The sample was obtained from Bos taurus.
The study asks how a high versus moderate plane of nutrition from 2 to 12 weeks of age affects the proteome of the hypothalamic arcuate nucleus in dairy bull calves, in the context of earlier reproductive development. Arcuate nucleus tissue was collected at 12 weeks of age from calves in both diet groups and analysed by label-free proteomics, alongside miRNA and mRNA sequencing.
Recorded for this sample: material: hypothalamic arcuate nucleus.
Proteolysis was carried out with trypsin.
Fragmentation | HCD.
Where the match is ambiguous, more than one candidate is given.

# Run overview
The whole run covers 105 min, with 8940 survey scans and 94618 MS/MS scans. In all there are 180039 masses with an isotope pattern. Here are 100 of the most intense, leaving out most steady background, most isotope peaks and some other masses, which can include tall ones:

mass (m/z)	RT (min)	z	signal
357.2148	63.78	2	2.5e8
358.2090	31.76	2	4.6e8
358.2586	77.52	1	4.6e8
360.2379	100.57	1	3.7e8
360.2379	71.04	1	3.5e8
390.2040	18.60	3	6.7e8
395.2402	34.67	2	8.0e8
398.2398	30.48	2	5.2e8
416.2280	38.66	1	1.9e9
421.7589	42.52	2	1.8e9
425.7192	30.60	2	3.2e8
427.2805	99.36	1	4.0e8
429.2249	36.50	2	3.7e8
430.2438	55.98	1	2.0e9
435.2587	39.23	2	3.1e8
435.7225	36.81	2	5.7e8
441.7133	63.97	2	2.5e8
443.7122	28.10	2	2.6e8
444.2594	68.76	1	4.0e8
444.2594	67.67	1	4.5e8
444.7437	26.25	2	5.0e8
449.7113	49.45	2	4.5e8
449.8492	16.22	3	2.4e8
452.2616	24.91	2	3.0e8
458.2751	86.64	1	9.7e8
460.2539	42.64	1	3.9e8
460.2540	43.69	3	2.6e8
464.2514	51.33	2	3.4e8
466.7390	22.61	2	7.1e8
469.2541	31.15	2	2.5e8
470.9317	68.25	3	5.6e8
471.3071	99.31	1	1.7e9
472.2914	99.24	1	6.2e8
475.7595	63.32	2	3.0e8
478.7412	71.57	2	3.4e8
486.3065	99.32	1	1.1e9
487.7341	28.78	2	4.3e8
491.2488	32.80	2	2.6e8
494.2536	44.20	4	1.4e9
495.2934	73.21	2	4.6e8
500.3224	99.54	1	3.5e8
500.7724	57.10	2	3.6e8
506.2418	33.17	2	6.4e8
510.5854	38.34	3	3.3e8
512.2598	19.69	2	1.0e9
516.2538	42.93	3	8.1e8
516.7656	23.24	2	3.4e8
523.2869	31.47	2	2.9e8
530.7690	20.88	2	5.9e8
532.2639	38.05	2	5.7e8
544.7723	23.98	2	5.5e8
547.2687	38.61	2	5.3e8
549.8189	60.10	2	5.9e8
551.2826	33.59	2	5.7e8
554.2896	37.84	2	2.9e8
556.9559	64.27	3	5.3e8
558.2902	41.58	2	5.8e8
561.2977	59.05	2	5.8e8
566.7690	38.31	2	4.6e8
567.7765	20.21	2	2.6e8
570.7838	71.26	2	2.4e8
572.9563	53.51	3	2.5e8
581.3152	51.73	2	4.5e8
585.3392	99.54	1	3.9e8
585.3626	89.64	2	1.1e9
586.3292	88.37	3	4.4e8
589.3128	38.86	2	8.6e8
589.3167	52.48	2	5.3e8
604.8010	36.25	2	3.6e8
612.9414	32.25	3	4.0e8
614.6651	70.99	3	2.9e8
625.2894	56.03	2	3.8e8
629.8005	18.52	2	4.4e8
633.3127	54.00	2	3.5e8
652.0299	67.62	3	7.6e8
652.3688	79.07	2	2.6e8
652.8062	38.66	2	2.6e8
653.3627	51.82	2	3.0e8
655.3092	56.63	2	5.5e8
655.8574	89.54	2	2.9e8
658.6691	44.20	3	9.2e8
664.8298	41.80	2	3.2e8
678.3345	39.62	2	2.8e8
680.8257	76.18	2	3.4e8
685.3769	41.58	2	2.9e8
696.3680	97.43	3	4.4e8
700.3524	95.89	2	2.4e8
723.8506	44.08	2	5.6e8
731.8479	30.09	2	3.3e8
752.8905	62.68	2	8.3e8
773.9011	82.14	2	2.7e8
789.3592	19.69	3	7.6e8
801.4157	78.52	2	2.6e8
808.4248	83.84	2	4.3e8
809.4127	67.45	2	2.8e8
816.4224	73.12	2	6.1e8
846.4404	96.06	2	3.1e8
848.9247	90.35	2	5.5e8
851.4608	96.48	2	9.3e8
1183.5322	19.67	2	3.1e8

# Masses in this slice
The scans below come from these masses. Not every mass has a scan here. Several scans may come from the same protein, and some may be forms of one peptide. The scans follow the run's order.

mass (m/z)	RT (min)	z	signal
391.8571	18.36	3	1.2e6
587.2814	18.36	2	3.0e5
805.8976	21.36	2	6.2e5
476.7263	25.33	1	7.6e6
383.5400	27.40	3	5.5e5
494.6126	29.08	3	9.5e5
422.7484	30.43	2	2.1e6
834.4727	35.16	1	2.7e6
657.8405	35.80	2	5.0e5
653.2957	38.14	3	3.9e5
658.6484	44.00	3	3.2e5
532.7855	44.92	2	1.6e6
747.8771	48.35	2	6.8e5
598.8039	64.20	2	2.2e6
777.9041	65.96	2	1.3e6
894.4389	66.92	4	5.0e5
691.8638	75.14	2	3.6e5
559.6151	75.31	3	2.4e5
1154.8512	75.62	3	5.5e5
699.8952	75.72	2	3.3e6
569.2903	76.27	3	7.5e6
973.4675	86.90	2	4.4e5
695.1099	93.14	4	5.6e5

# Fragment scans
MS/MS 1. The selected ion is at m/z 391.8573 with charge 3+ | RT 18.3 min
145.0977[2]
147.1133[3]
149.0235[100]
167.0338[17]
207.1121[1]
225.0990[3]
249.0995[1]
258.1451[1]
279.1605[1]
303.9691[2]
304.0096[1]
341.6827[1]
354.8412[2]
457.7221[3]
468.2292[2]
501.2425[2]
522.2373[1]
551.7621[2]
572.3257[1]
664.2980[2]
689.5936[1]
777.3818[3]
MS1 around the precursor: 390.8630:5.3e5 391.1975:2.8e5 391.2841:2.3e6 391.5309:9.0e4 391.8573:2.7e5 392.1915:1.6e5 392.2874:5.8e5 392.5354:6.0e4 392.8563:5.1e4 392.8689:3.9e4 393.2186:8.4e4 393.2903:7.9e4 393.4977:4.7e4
Shortlist:
1) ATSHIC(cam)EVEK, strong, 90%
Fragment matches:
  145.0977 a2
  147.1133 y1
  258.1451 y2-H2O
  457.7221 y7(2+)
  501.2425 y8(2+)
  551.7621 y9(2+)
  664.2980 y5
  777.3818 y6

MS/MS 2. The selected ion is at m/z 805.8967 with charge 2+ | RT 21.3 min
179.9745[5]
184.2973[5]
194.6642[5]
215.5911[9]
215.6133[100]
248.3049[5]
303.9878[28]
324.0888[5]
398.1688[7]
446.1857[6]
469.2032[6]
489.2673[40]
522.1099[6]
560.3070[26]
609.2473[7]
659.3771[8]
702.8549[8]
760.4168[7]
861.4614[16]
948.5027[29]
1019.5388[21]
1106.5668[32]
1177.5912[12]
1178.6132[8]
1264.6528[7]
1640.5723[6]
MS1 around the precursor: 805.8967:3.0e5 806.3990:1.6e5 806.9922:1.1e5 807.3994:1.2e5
Shortlist:
1) TSTGSASASTTVAPTGSK, very strong, 99%
Fragment matches:
  489.2673 y5
  560.3070 y6
  659.3771 y7
  702.8549 y16-H2O(2+)
  760.4168 y8
  861.4614 y9
  948.5027 y10
  1019.5388 y11
  1106.5668 y12
  1177.5912 y13
  1264.6528 y14

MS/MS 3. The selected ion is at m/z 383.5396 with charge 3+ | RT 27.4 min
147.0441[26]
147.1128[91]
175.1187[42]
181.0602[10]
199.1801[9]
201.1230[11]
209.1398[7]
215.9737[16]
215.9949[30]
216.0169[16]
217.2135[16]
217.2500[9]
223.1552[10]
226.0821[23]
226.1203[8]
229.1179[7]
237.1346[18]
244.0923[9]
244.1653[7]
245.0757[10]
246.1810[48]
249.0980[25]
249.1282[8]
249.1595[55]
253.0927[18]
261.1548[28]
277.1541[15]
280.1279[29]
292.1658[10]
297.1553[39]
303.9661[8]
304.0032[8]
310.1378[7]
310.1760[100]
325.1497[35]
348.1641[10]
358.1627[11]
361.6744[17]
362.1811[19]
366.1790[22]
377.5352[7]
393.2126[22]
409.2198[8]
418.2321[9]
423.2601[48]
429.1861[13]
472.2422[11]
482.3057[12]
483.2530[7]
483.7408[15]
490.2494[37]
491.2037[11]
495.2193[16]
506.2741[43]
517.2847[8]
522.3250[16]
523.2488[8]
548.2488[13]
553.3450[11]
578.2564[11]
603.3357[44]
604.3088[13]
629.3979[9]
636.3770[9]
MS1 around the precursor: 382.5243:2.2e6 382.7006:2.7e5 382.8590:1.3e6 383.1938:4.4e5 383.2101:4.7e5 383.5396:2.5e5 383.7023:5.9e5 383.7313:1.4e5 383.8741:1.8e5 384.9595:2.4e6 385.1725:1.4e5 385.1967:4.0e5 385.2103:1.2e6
Shortlist:
1) HDIETAVHVK, very strong, 99%
Fragment matches:
  147.1128 y1
  246.1810 y2
  253.0927 b2
  325.1497 b6-H2O(2+)
  348.1641 b3-H2O
  358.1627 DIE internal
  366.1790 b3
  377.5352 parent-H2O(3+)
  409.2198 TAVH internal
  482.3057 y4
  495.2193 b4
  506.2741 y9(2+)
  553.3450 y5
  578.2564 b5-H2O
  636.3770 y6-H2O

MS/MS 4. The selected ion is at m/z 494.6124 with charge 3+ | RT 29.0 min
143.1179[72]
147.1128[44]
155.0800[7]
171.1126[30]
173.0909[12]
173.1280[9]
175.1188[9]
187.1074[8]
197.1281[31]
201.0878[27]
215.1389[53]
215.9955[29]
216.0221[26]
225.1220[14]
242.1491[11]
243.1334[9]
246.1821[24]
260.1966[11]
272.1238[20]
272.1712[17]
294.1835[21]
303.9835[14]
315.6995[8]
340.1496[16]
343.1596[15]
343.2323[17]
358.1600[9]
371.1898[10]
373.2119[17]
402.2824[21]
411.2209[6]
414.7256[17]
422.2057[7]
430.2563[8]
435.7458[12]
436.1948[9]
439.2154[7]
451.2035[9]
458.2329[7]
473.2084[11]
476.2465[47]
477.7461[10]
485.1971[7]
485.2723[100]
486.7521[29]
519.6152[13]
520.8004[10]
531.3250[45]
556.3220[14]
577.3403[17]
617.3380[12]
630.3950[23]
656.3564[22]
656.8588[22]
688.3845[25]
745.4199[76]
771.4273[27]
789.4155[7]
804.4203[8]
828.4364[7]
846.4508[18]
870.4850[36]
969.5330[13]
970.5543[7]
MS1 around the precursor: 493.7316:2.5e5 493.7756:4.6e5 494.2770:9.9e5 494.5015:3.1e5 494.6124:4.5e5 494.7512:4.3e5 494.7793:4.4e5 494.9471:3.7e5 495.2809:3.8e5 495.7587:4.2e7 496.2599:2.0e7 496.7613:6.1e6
Shortlist:
1) AVAEAAVVGHPHPVK, very strong, 99%
Fragment matches:
  143.1179 a2
  147.1128 y1
  171.1126 b2
  242.1491 b3
  246.1821 y2
  272.1238 AEA internal
  343.1596 AEAA internal
  343.2323 y3
  371.1898 b4
  435.7458 y8(2+)
  520.8004 y10(2+)
  556.3220 y11(2+)
  577.3403 y5
  656.3564 y13(2+)
  656.8588 y13(2+)+i
  771.4273 y7
  870.4850 y8

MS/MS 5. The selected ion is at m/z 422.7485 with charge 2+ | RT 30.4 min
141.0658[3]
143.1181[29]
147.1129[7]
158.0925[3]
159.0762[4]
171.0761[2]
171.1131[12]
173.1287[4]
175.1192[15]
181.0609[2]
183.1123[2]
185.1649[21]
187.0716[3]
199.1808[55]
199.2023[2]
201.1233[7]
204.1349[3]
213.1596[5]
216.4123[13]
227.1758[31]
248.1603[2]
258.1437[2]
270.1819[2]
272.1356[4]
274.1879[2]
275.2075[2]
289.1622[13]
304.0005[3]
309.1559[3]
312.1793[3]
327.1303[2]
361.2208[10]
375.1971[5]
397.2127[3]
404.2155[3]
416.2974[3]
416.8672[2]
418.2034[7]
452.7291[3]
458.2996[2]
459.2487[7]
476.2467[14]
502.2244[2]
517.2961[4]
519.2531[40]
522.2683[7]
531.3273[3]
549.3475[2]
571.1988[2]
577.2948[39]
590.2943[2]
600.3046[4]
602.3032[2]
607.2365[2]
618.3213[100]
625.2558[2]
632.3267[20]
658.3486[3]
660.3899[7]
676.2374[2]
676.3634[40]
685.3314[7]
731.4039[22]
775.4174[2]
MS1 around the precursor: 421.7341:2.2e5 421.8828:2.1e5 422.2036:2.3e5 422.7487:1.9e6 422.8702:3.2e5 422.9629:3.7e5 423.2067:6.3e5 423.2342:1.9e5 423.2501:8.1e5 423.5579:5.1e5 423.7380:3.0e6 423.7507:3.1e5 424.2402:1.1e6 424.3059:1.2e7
Shortlist:
1) LLVTENR, very strong, 99%
Fragment matches:
  158.0925 y1-NH3
  173.1287 VT-CO internal
  175.1192 y1
  183.1123 VT-H2O internal
  185.1649 LV-CO internal
  199.1808 a2
  201.1233 VT internal
  213.1596 LV internal
  227.1758 b2
  272.1356 y2-NH3
  289.1622 y2
  418.2034 y3
  502.2244 y4-NH3
  519.2531 y4
  600.3046 y5-H2O
  618.3213 y5
  731.4039 y6

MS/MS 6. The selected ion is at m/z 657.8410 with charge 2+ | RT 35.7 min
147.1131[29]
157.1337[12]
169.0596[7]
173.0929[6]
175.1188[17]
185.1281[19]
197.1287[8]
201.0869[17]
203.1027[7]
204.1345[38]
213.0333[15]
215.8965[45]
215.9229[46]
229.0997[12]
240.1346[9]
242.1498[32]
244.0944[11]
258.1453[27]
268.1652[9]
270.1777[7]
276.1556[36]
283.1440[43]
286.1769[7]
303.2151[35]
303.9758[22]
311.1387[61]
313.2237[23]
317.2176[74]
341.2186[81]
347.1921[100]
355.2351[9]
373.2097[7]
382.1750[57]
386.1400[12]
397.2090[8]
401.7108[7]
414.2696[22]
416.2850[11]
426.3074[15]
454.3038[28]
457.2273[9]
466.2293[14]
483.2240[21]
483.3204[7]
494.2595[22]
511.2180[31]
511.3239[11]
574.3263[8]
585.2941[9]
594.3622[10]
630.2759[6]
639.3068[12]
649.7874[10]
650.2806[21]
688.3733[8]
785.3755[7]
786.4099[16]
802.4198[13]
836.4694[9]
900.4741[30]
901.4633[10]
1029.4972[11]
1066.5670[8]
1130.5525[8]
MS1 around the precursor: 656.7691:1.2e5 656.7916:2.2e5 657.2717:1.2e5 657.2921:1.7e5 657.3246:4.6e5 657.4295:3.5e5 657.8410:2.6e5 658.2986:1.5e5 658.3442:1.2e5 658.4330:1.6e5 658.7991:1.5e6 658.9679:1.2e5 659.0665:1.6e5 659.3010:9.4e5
Shortlist:
1) IATENGAPM(ox)PLGK, very strong, 99%
Fragment matches:
  147.1131 y1
  157.1337 a2
  185.1281 b2
  204.1345 y2
  268.1652 b3-H2O
  286.1769 b3
  317.2176 y3
  397.2090 b4-H2O
  414.2696 y4
  594.3622 y6-CH4SO
  639.3068 b7-H2O
  786.4099 y8
  900.4741 y9
  1029.4972 y10
  1130.5525 y11

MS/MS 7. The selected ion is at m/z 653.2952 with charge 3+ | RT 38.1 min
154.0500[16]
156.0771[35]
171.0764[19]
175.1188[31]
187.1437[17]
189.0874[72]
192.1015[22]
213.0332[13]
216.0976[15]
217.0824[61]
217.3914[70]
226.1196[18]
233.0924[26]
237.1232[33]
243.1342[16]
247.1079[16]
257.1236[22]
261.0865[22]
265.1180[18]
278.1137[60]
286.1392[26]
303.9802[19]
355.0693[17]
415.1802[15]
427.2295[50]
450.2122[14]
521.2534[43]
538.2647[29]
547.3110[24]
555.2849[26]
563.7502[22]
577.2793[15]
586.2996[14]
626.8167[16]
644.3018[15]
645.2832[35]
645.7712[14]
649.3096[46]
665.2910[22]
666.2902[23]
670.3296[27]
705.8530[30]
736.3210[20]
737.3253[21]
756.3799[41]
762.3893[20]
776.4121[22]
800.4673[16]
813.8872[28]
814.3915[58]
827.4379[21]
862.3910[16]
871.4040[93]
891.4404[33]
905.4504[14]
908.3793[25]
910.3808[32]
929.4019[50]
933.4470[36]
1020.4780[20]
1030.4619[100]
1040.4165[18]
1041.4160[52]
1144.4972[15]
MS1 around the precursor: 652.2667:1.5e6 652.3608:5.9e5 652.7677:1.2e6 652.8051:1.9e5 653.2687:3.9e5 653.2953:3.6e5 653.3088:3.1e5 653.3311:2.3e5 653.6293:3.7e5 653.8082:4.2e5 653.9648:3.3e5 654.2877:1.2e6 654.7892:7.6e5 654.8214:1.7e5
Shortlist:
1) SEDDTASGEHEVQIEGVR, strong, 90%
Fragment matches:
  175.1188 y1
  189.0874 a2
  216.0976 ASG internal
  217.0824 b2
  626.8167 y11(2+)
  670.3296 y12(2+)
  705.8530 y13(2+)
  756.3799 y14(2+)
  800.4673 y7
  813.8872 y15(2+)
  862.3910 y16-H2O(2+)
  871.4040 y16(2+)
Probable co-eluting peptide: GDLEELQAQM(ox)R, 2+, precursor 653.31. Ions: b3 286.1392, b4 415.1802, y3 450.2122, y4 521.2534, y5 649.3096, y6 762.3893, y7 891.4404, y8 1020.4780

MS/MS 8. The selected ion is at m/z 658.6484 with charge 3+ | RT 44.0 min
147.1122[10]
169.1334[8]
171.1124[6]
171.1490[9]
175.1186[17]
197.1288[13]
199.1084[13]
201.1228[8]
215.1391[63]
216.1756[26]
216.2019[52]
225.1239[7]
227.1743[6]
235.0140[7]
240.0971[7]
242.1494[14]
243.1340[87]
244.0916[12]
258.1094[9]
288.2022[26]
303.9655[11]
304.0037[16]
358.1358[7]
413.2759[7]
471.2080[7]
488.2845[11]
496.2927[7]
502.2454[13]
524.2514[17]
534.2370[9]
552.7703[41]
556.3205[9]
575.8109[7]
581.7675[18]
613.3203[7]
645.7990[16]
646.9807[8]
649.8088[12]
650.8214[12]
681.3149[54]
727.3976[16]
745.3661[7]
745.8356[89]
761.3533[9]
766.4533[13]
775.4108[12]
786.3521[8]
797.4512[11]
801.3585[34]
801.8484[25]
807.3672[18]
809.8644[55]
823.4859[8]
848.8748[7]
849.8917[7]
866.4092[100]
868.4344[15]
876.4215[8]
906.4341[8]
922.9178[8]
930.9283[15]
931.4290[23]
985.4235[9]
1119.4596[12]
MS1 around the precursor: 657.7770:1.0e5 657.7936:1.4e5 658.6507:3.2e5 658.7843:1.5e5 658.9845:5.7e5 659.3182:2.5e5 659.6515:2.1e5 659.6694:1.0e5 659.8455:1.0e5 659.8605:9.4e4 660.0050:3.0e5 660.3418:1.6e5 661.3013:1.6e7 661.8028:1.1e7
Shortlist:
1) LELQEAQDQC(cam)RDAELR, very strong, 99%
Fragment matches:
  175.1186 y1
  215.1391 a2
  225.1239 b2-H2O
  240.0971 QE-H2O internal
  242.1494 LQ internal
  243.1340 b2
  244.0916 QD internal
  258.1094 QE internal
  288.2022 y2
  488.2845 y4
  524.2514 y8(2+)
  581.7675 y9(2+)
  613.3203 b5
  645.7990 y10(2+)
  681.3149 y11(2+)
  745.8356 y12(2+)
  801.3585 y13-NH3(2+)
  809.8644 y13(2+)
  866.4092 y14(2+)
  930.9283 y15(2+)
  931.4290 y15(2+)+i

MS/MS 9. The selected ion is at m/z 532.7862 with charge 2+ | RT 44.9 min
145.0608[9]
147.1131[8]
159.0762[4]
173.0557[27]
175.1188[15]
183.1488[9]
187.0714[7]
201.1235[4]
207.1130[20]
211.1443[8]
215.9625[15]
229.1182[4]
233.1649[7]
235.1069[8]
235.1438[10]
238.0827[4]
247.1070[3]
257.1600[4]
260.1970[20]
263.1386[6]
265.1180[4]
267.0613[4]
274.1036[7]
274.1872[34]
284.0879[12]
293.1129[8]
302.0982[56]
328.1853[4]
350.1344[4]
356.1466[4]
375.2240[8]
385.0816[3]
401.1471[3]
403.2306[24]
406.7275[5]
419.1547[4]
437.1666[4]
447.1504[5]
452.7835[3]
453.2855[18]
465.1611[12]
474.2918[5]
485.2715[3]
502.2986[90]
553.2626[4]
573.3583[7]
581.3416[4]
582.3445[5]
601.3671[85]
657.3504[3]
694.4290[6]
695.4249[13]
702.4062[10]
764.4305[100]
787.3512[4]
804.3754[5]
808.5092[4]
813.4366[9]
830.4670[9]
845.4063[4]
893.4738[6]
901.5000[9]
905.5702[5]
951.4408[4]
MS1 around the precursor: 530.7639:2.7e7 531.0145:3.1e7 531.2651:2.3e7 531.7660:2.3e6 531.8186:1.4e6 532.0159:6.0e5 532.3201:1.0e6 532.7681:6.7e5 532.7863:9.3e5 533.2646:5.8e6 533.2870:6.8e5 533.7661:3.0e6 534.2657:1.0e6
Shortlist:
1) YAQEVVDLK, strong, 90%
Fragment matches:
  147.1131 y1
  207.1130 a2
  235.1069 b2
  260.1970 y2
  375.2240 y3
  406.7275 y7-H2O(2+)
  474.2918 y4
  573.3583 y5
  702.4062 y6
  813.4366 y7-NH3
  830.4670 y7
  901.5000 y8
Probable co-eluting peptide: DGEYVVEVR, 2+, precursor 533.26. Ions: b2 173.0557, y1 175.1188, y2 274.1872, b3 302.0982, y3 403.2306, b4 465.1611, y4 502.2986, y5 601.3671, y6 764.4305, y7 893.4738

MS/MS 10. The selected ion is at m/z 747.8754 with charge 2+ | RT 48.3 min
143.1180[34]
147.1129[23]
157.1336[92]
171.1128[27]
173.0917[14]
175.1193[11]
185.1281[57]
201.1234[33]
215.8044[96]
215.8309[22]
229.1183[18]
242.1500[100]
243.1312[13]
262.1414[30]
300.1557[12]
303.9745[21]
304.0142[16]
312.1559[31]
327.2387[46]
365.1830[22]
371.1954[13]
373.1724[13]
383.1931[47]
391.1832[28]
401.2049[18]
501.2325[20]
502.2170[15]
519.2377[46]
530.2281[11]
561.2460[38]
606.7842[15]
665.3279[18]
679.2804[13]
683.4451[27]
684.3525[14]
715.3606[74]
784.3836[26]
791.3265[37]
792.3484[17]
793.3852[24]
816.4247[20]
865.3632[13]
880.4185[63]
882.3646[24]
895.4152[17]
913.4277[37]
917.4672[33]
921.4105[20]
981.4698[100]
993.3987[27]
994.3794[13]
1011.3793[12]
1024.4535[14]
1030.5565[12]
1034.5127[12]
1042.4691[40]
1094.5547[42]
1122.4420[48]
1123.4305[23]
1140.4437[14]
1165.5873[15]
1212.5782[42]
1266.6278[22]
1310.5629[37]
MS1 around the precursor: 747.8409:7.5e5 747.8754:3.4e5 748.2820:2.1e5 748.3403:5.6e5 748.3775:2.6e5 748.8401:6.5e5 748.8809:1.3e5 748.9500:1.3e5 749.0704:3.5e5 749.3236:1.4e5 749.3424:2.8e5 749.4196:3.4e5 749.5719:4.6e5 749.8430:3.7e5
Shortlist:
1) EVTALTSQTEM(ox)LR, very strong, 99%
Fragment matches:
  175.1193 y1
  201.1234 a2
  229.1183 b2
  312.1559 b3-H2O
  383.1931 b4-H2O
  401.2049 b4
  665.3279 y5
  684.3525 b7-H2O
  793.3852 y6
  816.4247 y7-CH4SO
  880.4185 y7
  917.4672 y8-CH4SO
  981.4698 y8
  1030.5565 y9-CH4SO
  1094.5547 y9
  1165.5873 y10
  1266.6278 y11

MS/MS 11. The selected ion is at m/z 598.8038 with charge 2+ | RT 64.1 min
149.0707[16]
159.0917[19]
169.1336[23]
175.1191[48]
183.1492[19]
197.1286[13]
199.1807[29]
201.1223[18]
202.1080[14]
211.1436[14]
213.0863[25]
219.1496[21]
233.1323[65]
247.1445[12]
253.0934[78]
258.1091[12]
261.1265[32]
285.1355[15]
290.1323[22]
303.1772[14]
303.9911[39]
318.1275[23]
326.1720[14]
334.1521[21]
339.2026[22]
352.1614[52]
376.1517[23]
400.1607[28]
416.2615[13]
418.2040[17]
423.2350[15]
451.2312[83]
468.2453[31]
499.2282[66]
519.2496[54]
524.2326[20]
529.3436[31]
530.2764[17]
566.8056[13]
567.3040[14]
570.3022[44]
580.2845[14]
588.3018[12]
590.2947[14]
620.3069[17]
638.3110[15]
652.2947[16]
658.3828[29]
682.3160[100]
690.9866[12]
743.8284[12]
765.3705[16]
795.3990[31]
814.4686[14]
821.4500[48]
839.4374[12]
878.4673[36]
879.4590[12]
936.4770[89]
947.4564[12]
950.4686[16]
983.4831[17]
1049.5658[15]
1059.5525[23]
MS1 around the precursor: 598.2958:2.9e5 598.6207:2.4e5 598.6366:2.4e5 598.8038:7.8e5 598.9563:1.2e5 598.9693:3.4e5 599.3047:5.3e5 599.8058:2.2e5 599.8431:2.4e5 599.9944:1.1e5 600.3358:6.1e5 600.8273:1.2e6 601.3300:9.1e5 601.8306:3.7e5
Shortlist:
1) M(ox)LDYELLQR, very strong, 99%
Fragment matches:
  175.1191 y1
  197.1286 b2-CH4SO
  233.1323 a2
  261.1265 b2
  303.1772 y2
  376.1517 b3
  416.2615 y3
  529.3436 y4
  566.8056 parent-CH4SO(2+)
  567.3040 parent-CH4SO(2+)+i
  590.2947 parent-NH3(2+)
  658.3828 y5
  821.4500 y6
  936.4770 y7
  1049.5658 y8
Probable co-eluting peptide: ETIPLQESTLYTQDR, 3+, precursor 598.64. Ions: y3 418.2040, y4 519.2496, y5 682.3160, y6 795.3990, y8 983.4831

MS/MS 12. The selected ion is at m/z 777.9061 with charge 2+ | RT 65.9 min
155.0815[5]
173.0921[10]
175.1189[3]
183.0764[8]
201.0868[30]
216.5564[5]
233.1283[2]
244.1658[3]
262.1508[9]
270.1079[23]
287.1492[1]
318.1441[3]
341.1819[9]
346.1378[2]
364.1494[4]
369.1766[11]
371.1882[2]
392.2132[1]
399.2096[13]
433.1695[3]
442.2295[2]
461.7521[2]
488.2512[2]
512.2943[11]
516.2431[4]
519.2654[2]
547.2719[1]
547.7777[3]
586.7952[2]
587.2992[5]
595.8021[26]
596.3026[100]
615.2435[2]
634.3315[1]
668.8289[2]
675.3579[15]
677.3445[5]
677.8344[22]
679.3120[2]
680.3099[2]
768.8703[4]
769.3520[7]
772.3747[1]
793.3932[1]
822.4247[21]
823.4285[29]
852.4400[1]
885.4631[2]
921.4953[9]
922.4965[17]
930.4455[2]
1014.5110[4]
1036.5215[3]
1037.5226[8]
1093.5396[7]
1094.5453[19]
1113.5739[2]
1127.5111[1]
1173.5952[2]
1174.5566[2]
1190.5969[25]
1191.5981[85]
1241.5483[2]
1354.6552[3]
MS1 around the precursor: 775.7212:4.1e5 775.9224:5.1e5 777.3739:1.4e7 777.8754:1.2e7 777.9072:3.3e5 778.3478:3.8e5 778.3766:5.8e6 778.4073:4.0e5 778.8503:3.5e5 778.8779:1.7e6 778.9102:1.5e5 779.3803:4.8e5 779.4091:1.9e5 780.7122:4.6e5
Shortlist:
1) AGLEAVELDDGAAVPK, strong, 90%
Fragment matches:
  244.1658 y2
  371.1882 b4
  442.2295 b5
  772.3747 y8
  885.4631 y9
  1014.5110 y10
  1113.5739 y11

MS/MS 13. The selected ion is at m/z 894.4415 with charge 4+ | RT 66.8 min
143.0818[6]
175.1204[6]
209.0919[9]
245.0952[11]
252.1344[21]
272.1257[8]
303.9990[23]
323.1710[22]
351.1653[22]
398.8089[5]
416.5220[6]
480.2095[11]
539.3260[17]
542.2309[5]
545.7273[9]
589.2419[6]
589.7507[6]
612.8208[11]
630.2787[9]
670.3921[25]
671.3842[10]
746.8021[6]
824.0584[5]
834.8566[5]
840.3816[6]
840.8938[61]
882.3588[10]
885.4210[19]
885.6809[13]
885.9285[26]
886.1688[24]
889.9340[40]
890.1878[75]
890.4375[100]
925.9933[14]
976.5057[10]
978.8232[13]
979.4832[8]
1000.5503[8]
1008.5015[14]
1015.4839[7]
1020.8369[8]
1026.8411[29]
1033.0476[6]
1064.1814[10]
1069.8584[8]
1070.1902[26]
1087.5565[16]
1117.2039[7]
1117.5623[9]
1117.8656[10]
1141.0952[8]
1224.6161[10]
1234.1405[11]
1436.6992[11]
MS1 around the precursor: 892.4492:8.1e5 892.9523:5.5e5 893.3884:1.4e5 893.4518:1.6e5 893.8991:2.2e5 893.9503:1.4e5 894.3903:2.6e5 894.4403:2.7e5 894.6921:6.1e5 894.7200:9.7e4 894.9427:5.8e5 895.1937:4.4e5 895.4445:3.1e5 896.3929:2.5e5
Shortlist:
1) QPAAEGSGSDAHSVESLTAQNLSLHSGTATPPLTSR, strong, 90%
Fragment matches:
  143.0818 AA internal
  175.1204 y1
  209.0919 b2-NH3
  272.1257 AAE internal
  351.1653 b4-NH3
  480.2095 b5-NH3
  545.7273 b12-H2O(2+)
  589.2419 b13-H2O(2+)
  589.7507 b13-NH3(2+)
  612.8208 y12(2+)
  670.3921 y6
  882.3588 b10-H2O
  889.9340 parent-H2O(4+)
  890.1878 parent-NH3(4+)
  890.4375 parent-NH3(4+)+i
  925.9933 y18(2+)
  976.5057 y19(2+)
  978.8232 y29(3+)
  1000.5503 y10
  1026.8411 y31(3+)
  1033.0476 y20(2+)
  1069.8584 y32(3+)
  1070.1902 y32(3+)+i
  1087.5565 y11
  1117.2039 y34(3+)
  1141.0952 y22(2+)
  1224.6161 y12
  1234.1405 y24(2+)

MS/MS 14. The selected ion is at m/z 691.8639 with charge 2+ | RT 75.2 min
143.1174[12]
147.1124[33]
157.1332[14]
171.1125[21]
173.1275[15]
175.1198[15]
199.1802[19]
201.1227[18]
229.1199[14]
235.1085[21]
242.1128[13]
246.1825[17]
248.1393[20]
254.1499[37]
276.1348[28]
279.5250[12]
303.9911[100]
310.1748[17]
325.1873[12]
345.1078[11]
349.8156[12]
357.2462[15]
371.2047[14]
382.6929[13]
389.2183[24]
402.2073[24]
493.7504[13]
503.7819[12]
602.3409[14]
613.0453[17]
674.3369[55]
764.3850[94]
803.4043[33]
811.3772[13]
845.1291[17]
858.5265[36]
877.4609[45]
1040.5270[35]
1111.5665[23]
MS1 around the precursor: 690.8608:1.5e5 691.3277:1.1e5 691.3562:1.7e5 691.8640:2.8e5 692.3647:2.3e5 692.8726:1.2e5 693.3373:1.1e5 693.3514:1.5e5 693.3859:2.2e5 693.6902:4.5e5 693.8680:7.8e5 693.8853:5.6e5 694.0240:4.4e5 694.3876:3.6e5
Shortlist:
1) GTLAYLPEEYVK, strong, 95%
Fragment matches:
  147.1124 y1
  246.1825 y2
  254.1499 b3-H2O
  325.1873 b4-H2O
  382.6929 y6(2+)
  764.3850 y6
  877.4609 y7
  1040.5270 y8
  1111.5665 y9

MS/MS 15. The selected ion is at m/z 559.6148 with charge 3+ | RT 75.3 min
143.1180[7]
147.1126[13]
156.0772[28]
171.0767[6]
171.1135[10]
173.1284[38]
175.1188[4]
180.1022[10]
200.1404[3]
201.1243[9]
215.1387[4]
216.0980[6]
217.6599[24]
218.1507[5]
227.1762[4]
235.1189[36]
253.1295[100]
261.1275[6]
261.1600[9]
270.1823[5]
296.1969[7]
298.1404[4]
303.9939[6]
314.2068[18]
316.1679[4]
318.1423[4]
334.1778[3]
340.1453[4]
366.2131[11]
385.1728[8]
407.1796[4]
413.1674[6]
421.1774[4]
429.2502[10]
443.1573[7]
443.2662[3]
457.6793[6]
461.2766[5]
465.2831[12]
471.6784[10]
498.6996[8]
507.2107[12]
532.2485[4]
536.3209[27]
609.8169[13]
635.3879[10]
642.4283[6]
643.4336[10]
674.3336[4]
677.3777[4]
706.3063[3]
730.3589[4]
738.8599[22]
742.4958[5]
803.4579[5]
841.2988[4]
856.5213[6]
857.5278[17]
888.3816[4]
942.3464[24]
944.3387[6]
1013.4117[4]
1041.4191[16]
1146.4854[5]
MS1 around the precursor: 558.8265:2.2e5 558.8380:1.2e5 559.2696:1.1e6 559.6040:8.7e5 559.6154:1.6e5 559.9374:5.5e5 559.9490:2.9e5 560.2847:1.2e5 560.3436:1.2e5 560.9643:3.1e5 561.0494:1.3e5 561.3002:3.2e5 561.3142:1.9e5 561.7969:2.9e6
Shortlist:
1) SLEEPREFWGDIAK, strong, 90%
Fragment matches:
  147.1126 y1
  173.1284 a2
  200.1404 y2-H2O
  201.1243 b2
  218.1507 y2
  314.2068 y3-NH3
  609.8169 y10(2+)
  674.3336 y11(2+)
  730.3589 b12(2+)
  738.8599 y12(2+)

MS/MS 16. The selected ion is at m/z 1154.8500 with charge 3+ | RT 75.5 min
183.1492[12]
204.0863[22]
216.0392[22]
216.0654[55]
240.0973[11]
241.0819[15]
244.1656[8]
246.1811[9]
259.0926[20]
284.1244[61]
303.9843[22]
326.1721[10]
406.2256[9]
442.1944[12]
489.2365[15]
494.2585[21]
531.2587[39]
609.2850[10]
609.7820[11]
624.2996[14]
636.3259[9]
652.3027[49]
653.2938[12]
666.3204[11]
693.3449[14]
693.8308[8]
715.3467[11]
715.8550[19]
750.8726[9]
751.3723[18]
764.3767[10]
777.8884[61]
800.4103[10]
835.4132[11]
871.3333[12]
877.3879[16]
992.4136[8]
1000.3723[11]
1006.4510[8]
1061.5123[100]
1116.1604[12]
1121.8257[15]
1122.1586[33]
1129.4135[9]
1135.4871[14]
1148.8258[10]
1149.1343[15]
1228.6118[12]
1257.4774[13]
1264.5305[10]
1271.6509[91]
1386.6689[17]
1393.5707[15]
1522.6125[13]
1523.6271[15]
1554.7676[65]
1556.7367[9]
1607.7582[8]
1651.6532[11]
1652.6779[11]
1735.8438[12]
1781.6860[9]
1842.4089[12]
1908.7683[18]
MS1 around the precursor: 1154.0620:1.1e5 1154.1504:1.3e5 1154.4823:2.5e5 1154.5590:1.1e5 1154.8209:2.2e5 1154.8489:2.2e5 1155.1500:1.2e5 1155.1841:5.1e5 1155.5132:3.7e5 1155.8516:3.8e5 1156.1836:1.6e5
Shortlist:
1) YPDLYPQEEEEEEEQPADPLPEAASEASATK, very strong, 98%
Fragment matches:
  241.0819 EE-H2O internal
  259.0926 EE internal
  284.1244 PAD internal
  326.1721 PDL internal
  406.2256 y4
  489.2365 b4
  494.2585 PADPL internal
  531.2587 y11(2+)
  624.2996 a5
  636.3259 y13(2+)
  652.3027 b5
  693.3449 y7
  693.8308 y14(2+)
  764.3767 y8
  777.8884 y16(2+)
  835.4132 y9
  1006.4510 b8
  1061.5123 y11
  1135.4871 b9
  1148.8258 parent-H2O(3+)
  1264.5305 b10
  1271.6509 y13
  1386.6689 y14
  1393.5707 b11
  1522.6125 b12
  1523.6271 b12+i
  1554.7676 y16
  1651.6532 b13
  1908.7683 b15

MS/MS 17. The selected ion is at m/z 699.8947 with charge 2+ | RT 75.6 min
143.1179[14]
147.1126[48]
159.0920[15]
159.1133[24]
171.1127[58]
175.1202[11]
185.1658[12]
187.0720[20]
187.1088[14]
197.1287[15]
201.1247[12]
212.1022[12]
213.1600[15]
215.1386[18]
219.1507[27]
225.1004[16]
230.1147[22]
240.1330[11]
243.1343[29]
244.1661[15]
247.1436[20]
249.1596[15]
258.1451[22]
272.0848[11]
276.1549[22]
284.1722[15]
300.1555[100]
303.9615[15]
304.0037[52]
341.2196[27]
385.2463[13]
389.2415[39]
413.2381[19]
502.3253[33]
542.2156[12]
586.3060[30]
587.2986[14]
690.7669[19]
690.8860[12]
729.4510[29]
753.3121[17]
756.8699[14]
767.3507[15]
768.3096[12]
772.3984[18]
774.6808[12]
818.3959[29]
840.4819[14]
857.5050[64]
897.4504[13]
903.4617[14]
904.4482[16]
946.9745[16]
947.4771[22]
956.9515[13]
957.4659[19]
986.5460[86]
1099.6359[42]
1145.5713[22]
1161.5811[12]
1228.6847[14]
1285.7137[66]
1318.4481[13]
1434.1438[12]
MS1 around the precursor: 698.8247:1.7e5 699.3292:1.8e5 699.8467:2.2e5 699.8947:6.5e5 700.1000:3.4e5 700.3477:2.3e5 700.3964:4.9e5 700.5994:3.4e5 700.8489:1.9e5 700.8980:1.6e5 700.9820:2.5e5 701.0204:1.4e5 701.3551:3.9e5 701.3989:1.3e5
Shortlist:
1) IGELEQNLLLEK, very strong, 99%
Fragment matches:
  143.1179 a2
  147.1126 y1
  171.1127 b2
  187.0720 GE internal
  215.1386 EL-CO internal
  243.1343 EL internal
  258.1451 y2-H2O
  276.1549 y2
  300.1555 b3
  341.2196 NLL internal
  385.2463 a4
  389.2415 y3
  413.2381 b4
  502.3253 y4
  690.8860 parent-H2O(2+)
  729.4510 y6
  767.3507 b7-NH3
  840.4819 y7-NH3
  857.5050 y7
  897.4504 b8
  986.5460 y8
  1099.6359 y9
  1228.6847 y10
  1285.7137 y11

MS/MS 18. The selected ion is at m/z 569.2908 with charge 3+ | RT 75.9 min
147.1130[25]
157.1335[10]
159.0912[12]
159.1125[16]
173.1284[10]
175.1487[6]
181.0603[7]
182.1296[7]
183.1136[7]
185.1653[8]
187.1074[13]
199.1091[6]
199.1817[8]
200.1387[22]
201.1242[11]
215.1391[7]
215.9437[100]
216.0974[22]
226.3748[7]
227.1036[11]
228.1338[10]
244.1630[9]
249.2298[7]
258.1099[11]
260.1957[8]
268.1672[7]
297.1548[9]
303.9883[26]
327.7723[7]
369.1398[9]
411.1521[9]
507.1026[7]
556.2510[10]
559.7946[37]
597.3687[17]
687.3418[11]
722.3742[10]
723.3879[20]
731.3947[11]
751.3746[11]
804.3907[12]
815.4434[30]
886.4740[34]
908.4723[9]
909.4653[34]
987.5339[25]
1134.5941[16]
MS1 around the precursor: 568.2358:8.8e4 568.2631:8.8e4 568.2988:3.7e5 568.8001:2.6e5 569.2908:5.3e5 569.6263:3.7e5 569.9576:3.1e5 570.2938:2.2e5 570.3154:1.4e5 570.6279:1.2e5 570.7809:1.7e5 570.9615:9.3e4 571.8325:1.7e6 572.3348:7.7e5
Shortlist:
1) VSQEQFTASMSHLLK, very strong, 99%
Fragment matches:
  147.1130 y1
  159.1125 a2
  187.1074 b2
  260.1957 y2
  297.1548 b3-H2O
  597.3687 y5
  687.3418 y12-H2O(2+)
  751.3746 y13-H2O(2+)
  815.4434 y7
  886.4740 y8
  987.5339 y9
  1134.5941 y10

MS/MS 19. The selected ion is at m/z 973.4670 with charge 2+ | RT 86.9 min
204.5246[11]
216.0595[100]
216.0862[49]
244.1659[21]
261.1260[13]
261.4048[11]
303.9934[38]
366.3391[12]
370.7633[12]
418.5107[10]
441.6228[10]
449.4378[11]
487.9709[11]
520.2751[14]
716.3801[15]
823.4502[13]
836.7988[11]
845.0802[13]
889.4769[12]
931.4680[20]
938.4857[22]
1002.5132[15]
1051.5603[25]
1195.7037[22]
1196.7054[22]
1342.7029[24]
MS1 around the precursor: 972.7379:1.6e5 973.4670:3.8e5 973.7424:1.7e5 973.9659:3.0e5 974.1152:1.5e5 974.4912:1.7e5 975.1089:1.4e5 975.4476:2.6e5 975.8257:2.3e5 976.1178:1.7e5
Shortlist:
1) GSC(cam)GLEYQLDYTELGLK, strong, 90%
Fragment matches:
  823.4502 y7
  938.4857 y8
  1051.5603 y9
  1342.7029 y11

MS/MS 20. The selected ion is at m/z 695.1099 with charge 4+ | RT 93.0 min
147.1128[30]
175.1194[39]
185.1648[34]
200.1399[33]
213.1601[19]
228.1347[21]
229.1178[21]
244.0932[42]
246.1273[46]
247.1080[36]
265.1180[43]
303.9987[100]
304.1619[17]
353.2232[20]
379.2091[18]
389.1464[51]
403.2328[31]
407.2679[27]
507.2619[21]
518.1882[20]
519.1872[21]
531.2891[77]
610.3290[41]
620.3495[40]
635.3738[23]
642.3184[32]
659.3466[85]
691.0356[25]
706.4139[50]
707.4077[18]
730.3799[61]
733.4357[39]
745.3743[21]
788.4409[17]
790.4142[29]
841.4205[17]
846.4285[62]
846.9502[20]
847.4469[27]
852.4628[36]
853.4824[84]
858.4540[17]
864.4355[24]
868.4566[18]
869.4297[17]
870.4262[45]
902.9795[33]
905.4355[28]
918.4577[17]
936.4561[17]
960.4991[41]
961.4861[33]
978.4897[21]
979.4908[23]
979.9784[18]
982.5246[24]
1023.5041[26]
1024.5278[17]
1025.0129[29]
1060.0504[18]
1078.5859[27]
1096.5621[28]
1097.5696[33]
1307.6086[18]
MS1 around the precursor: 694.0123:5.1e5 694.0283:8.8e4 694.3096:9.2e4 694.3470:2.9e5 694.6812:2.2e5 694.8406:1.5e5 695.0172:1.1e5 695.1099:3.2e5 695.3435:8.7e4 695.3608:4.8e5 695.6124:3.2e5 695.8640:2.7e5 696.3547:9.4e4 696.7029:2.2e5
Shortlist:
1) LQHQLISTEDALRDALDQAQQVER, very strong, 99%
Fragment matches:
  175.1194 y1
  304.1619 y2
  379.2091 b3
  403.2328 y3
  507.2619 b4
  531.2891 y4
  620.3495 b5
  642.3184 y5-NH3
  659.3466 y5
  730.3799 y6
  733.4357 b6
  841.4205 y7-NH3
  846.4285 b15(2+)
  858.4540 y7
  864.4355 y15(2+)
  868.4566 b23(3+)
  902.9795 b16(2+)
  960.4991 b17(2+)
  979.4908 y17(2+)
  1024.5278 b18(2+)
  1060.0504 b19(2+)
Probable co-eluting peptide: EYNEFAEVFLK, 2+, precursor 694.84. Ions: y1 147.1128, y3 407.2679, y5 635.3738, y6 706.4139, y7 853.4824, y8 982.5246, y9 1096.5621

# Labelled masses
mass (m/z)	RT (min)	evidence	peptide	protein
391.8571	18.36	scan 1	ATSHIC(cam)EVEK	CLIP2
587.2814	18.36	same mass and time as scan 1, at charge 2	ATSHIC(cam)EVEK	CLIP2
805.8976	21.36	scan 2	TSTGSASASTTVAPTGSK	CLIP2
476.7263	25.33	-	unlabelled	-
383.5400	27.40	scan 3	HDIETAVHVK	CLIP2
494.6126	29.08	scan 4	AVAEAAVVGHPHPVK	ACSS2
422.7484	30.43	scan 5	LLVTENR	CLIP2
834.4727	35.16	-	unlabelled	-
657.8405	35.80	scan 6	IATENGAPM(ox)PLGK	SVOP
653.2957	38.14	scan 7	SEDDTASGEHEVQIEGVR	SVOP
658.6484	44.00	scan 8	LELQEAQDQC(cam)RDAELR	CLIP2
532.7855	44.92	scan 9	YAQEVVDLK	CLIP2
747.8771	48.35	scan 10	EVTALTSQTEM(ox)LR	CLIP2
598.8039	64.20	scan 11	M(ox)LDYELLQR	CLIP2
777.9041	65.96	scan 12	AGLEAVELDDGAAVPK	SVOP
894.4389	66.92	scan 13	QPAAEGSGSDAHSVESLTAQNLSLHSGTATPPLTSR	CLIP2
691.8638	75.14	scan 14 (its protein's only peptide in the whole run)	GTLAYLPEEYVK	IRAK1 (rests on one peptide)
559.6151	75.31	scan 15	SLEEPREFWGDIAK	ACSS2
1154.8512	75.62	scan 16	YPDLYPQEEEEEEEQPADPLPEAASEASATK	CHCHD4
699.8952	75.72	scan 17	IGELEQNLLLEK	CLIP2
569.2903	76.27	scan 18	VSQEQFTASMSHLLK	MEAK7
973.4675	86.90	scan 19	GSC(cam)GLEYQLDYTELGLK	SARAF
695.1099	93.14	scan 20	LQHQLISTEDALRDALDQAQQVER	CLIP2

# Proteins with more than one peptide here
- Scans 1, 2, 3, 5, 8, 9, 10, 11, 13, 17 and 20: 11 peptides of CAP-Gly domain containing linker protein 2 (CLIP2, A0A3Q1N033). These scans cover residues 23-40, 147-182, 384-393, 469-480, 587-595, 670-679, 715-730, 762-770, 786-792, 837-849 and 987-1010 of its 1047 residues.
- Scans 4 and 15: 2 peptides of Propionate--CoA ligase (ACSS2, A0A3Q1MB37). These scans cover residues 132-145 and 684-698 of its 792 residues.
- Scans 6, 7 and 12: 3 peptides of Synaptic vesicle 2-related protein (SVOP, Q1JP63). These scans cover residues 25-58 and 281-293 of its 548 residues.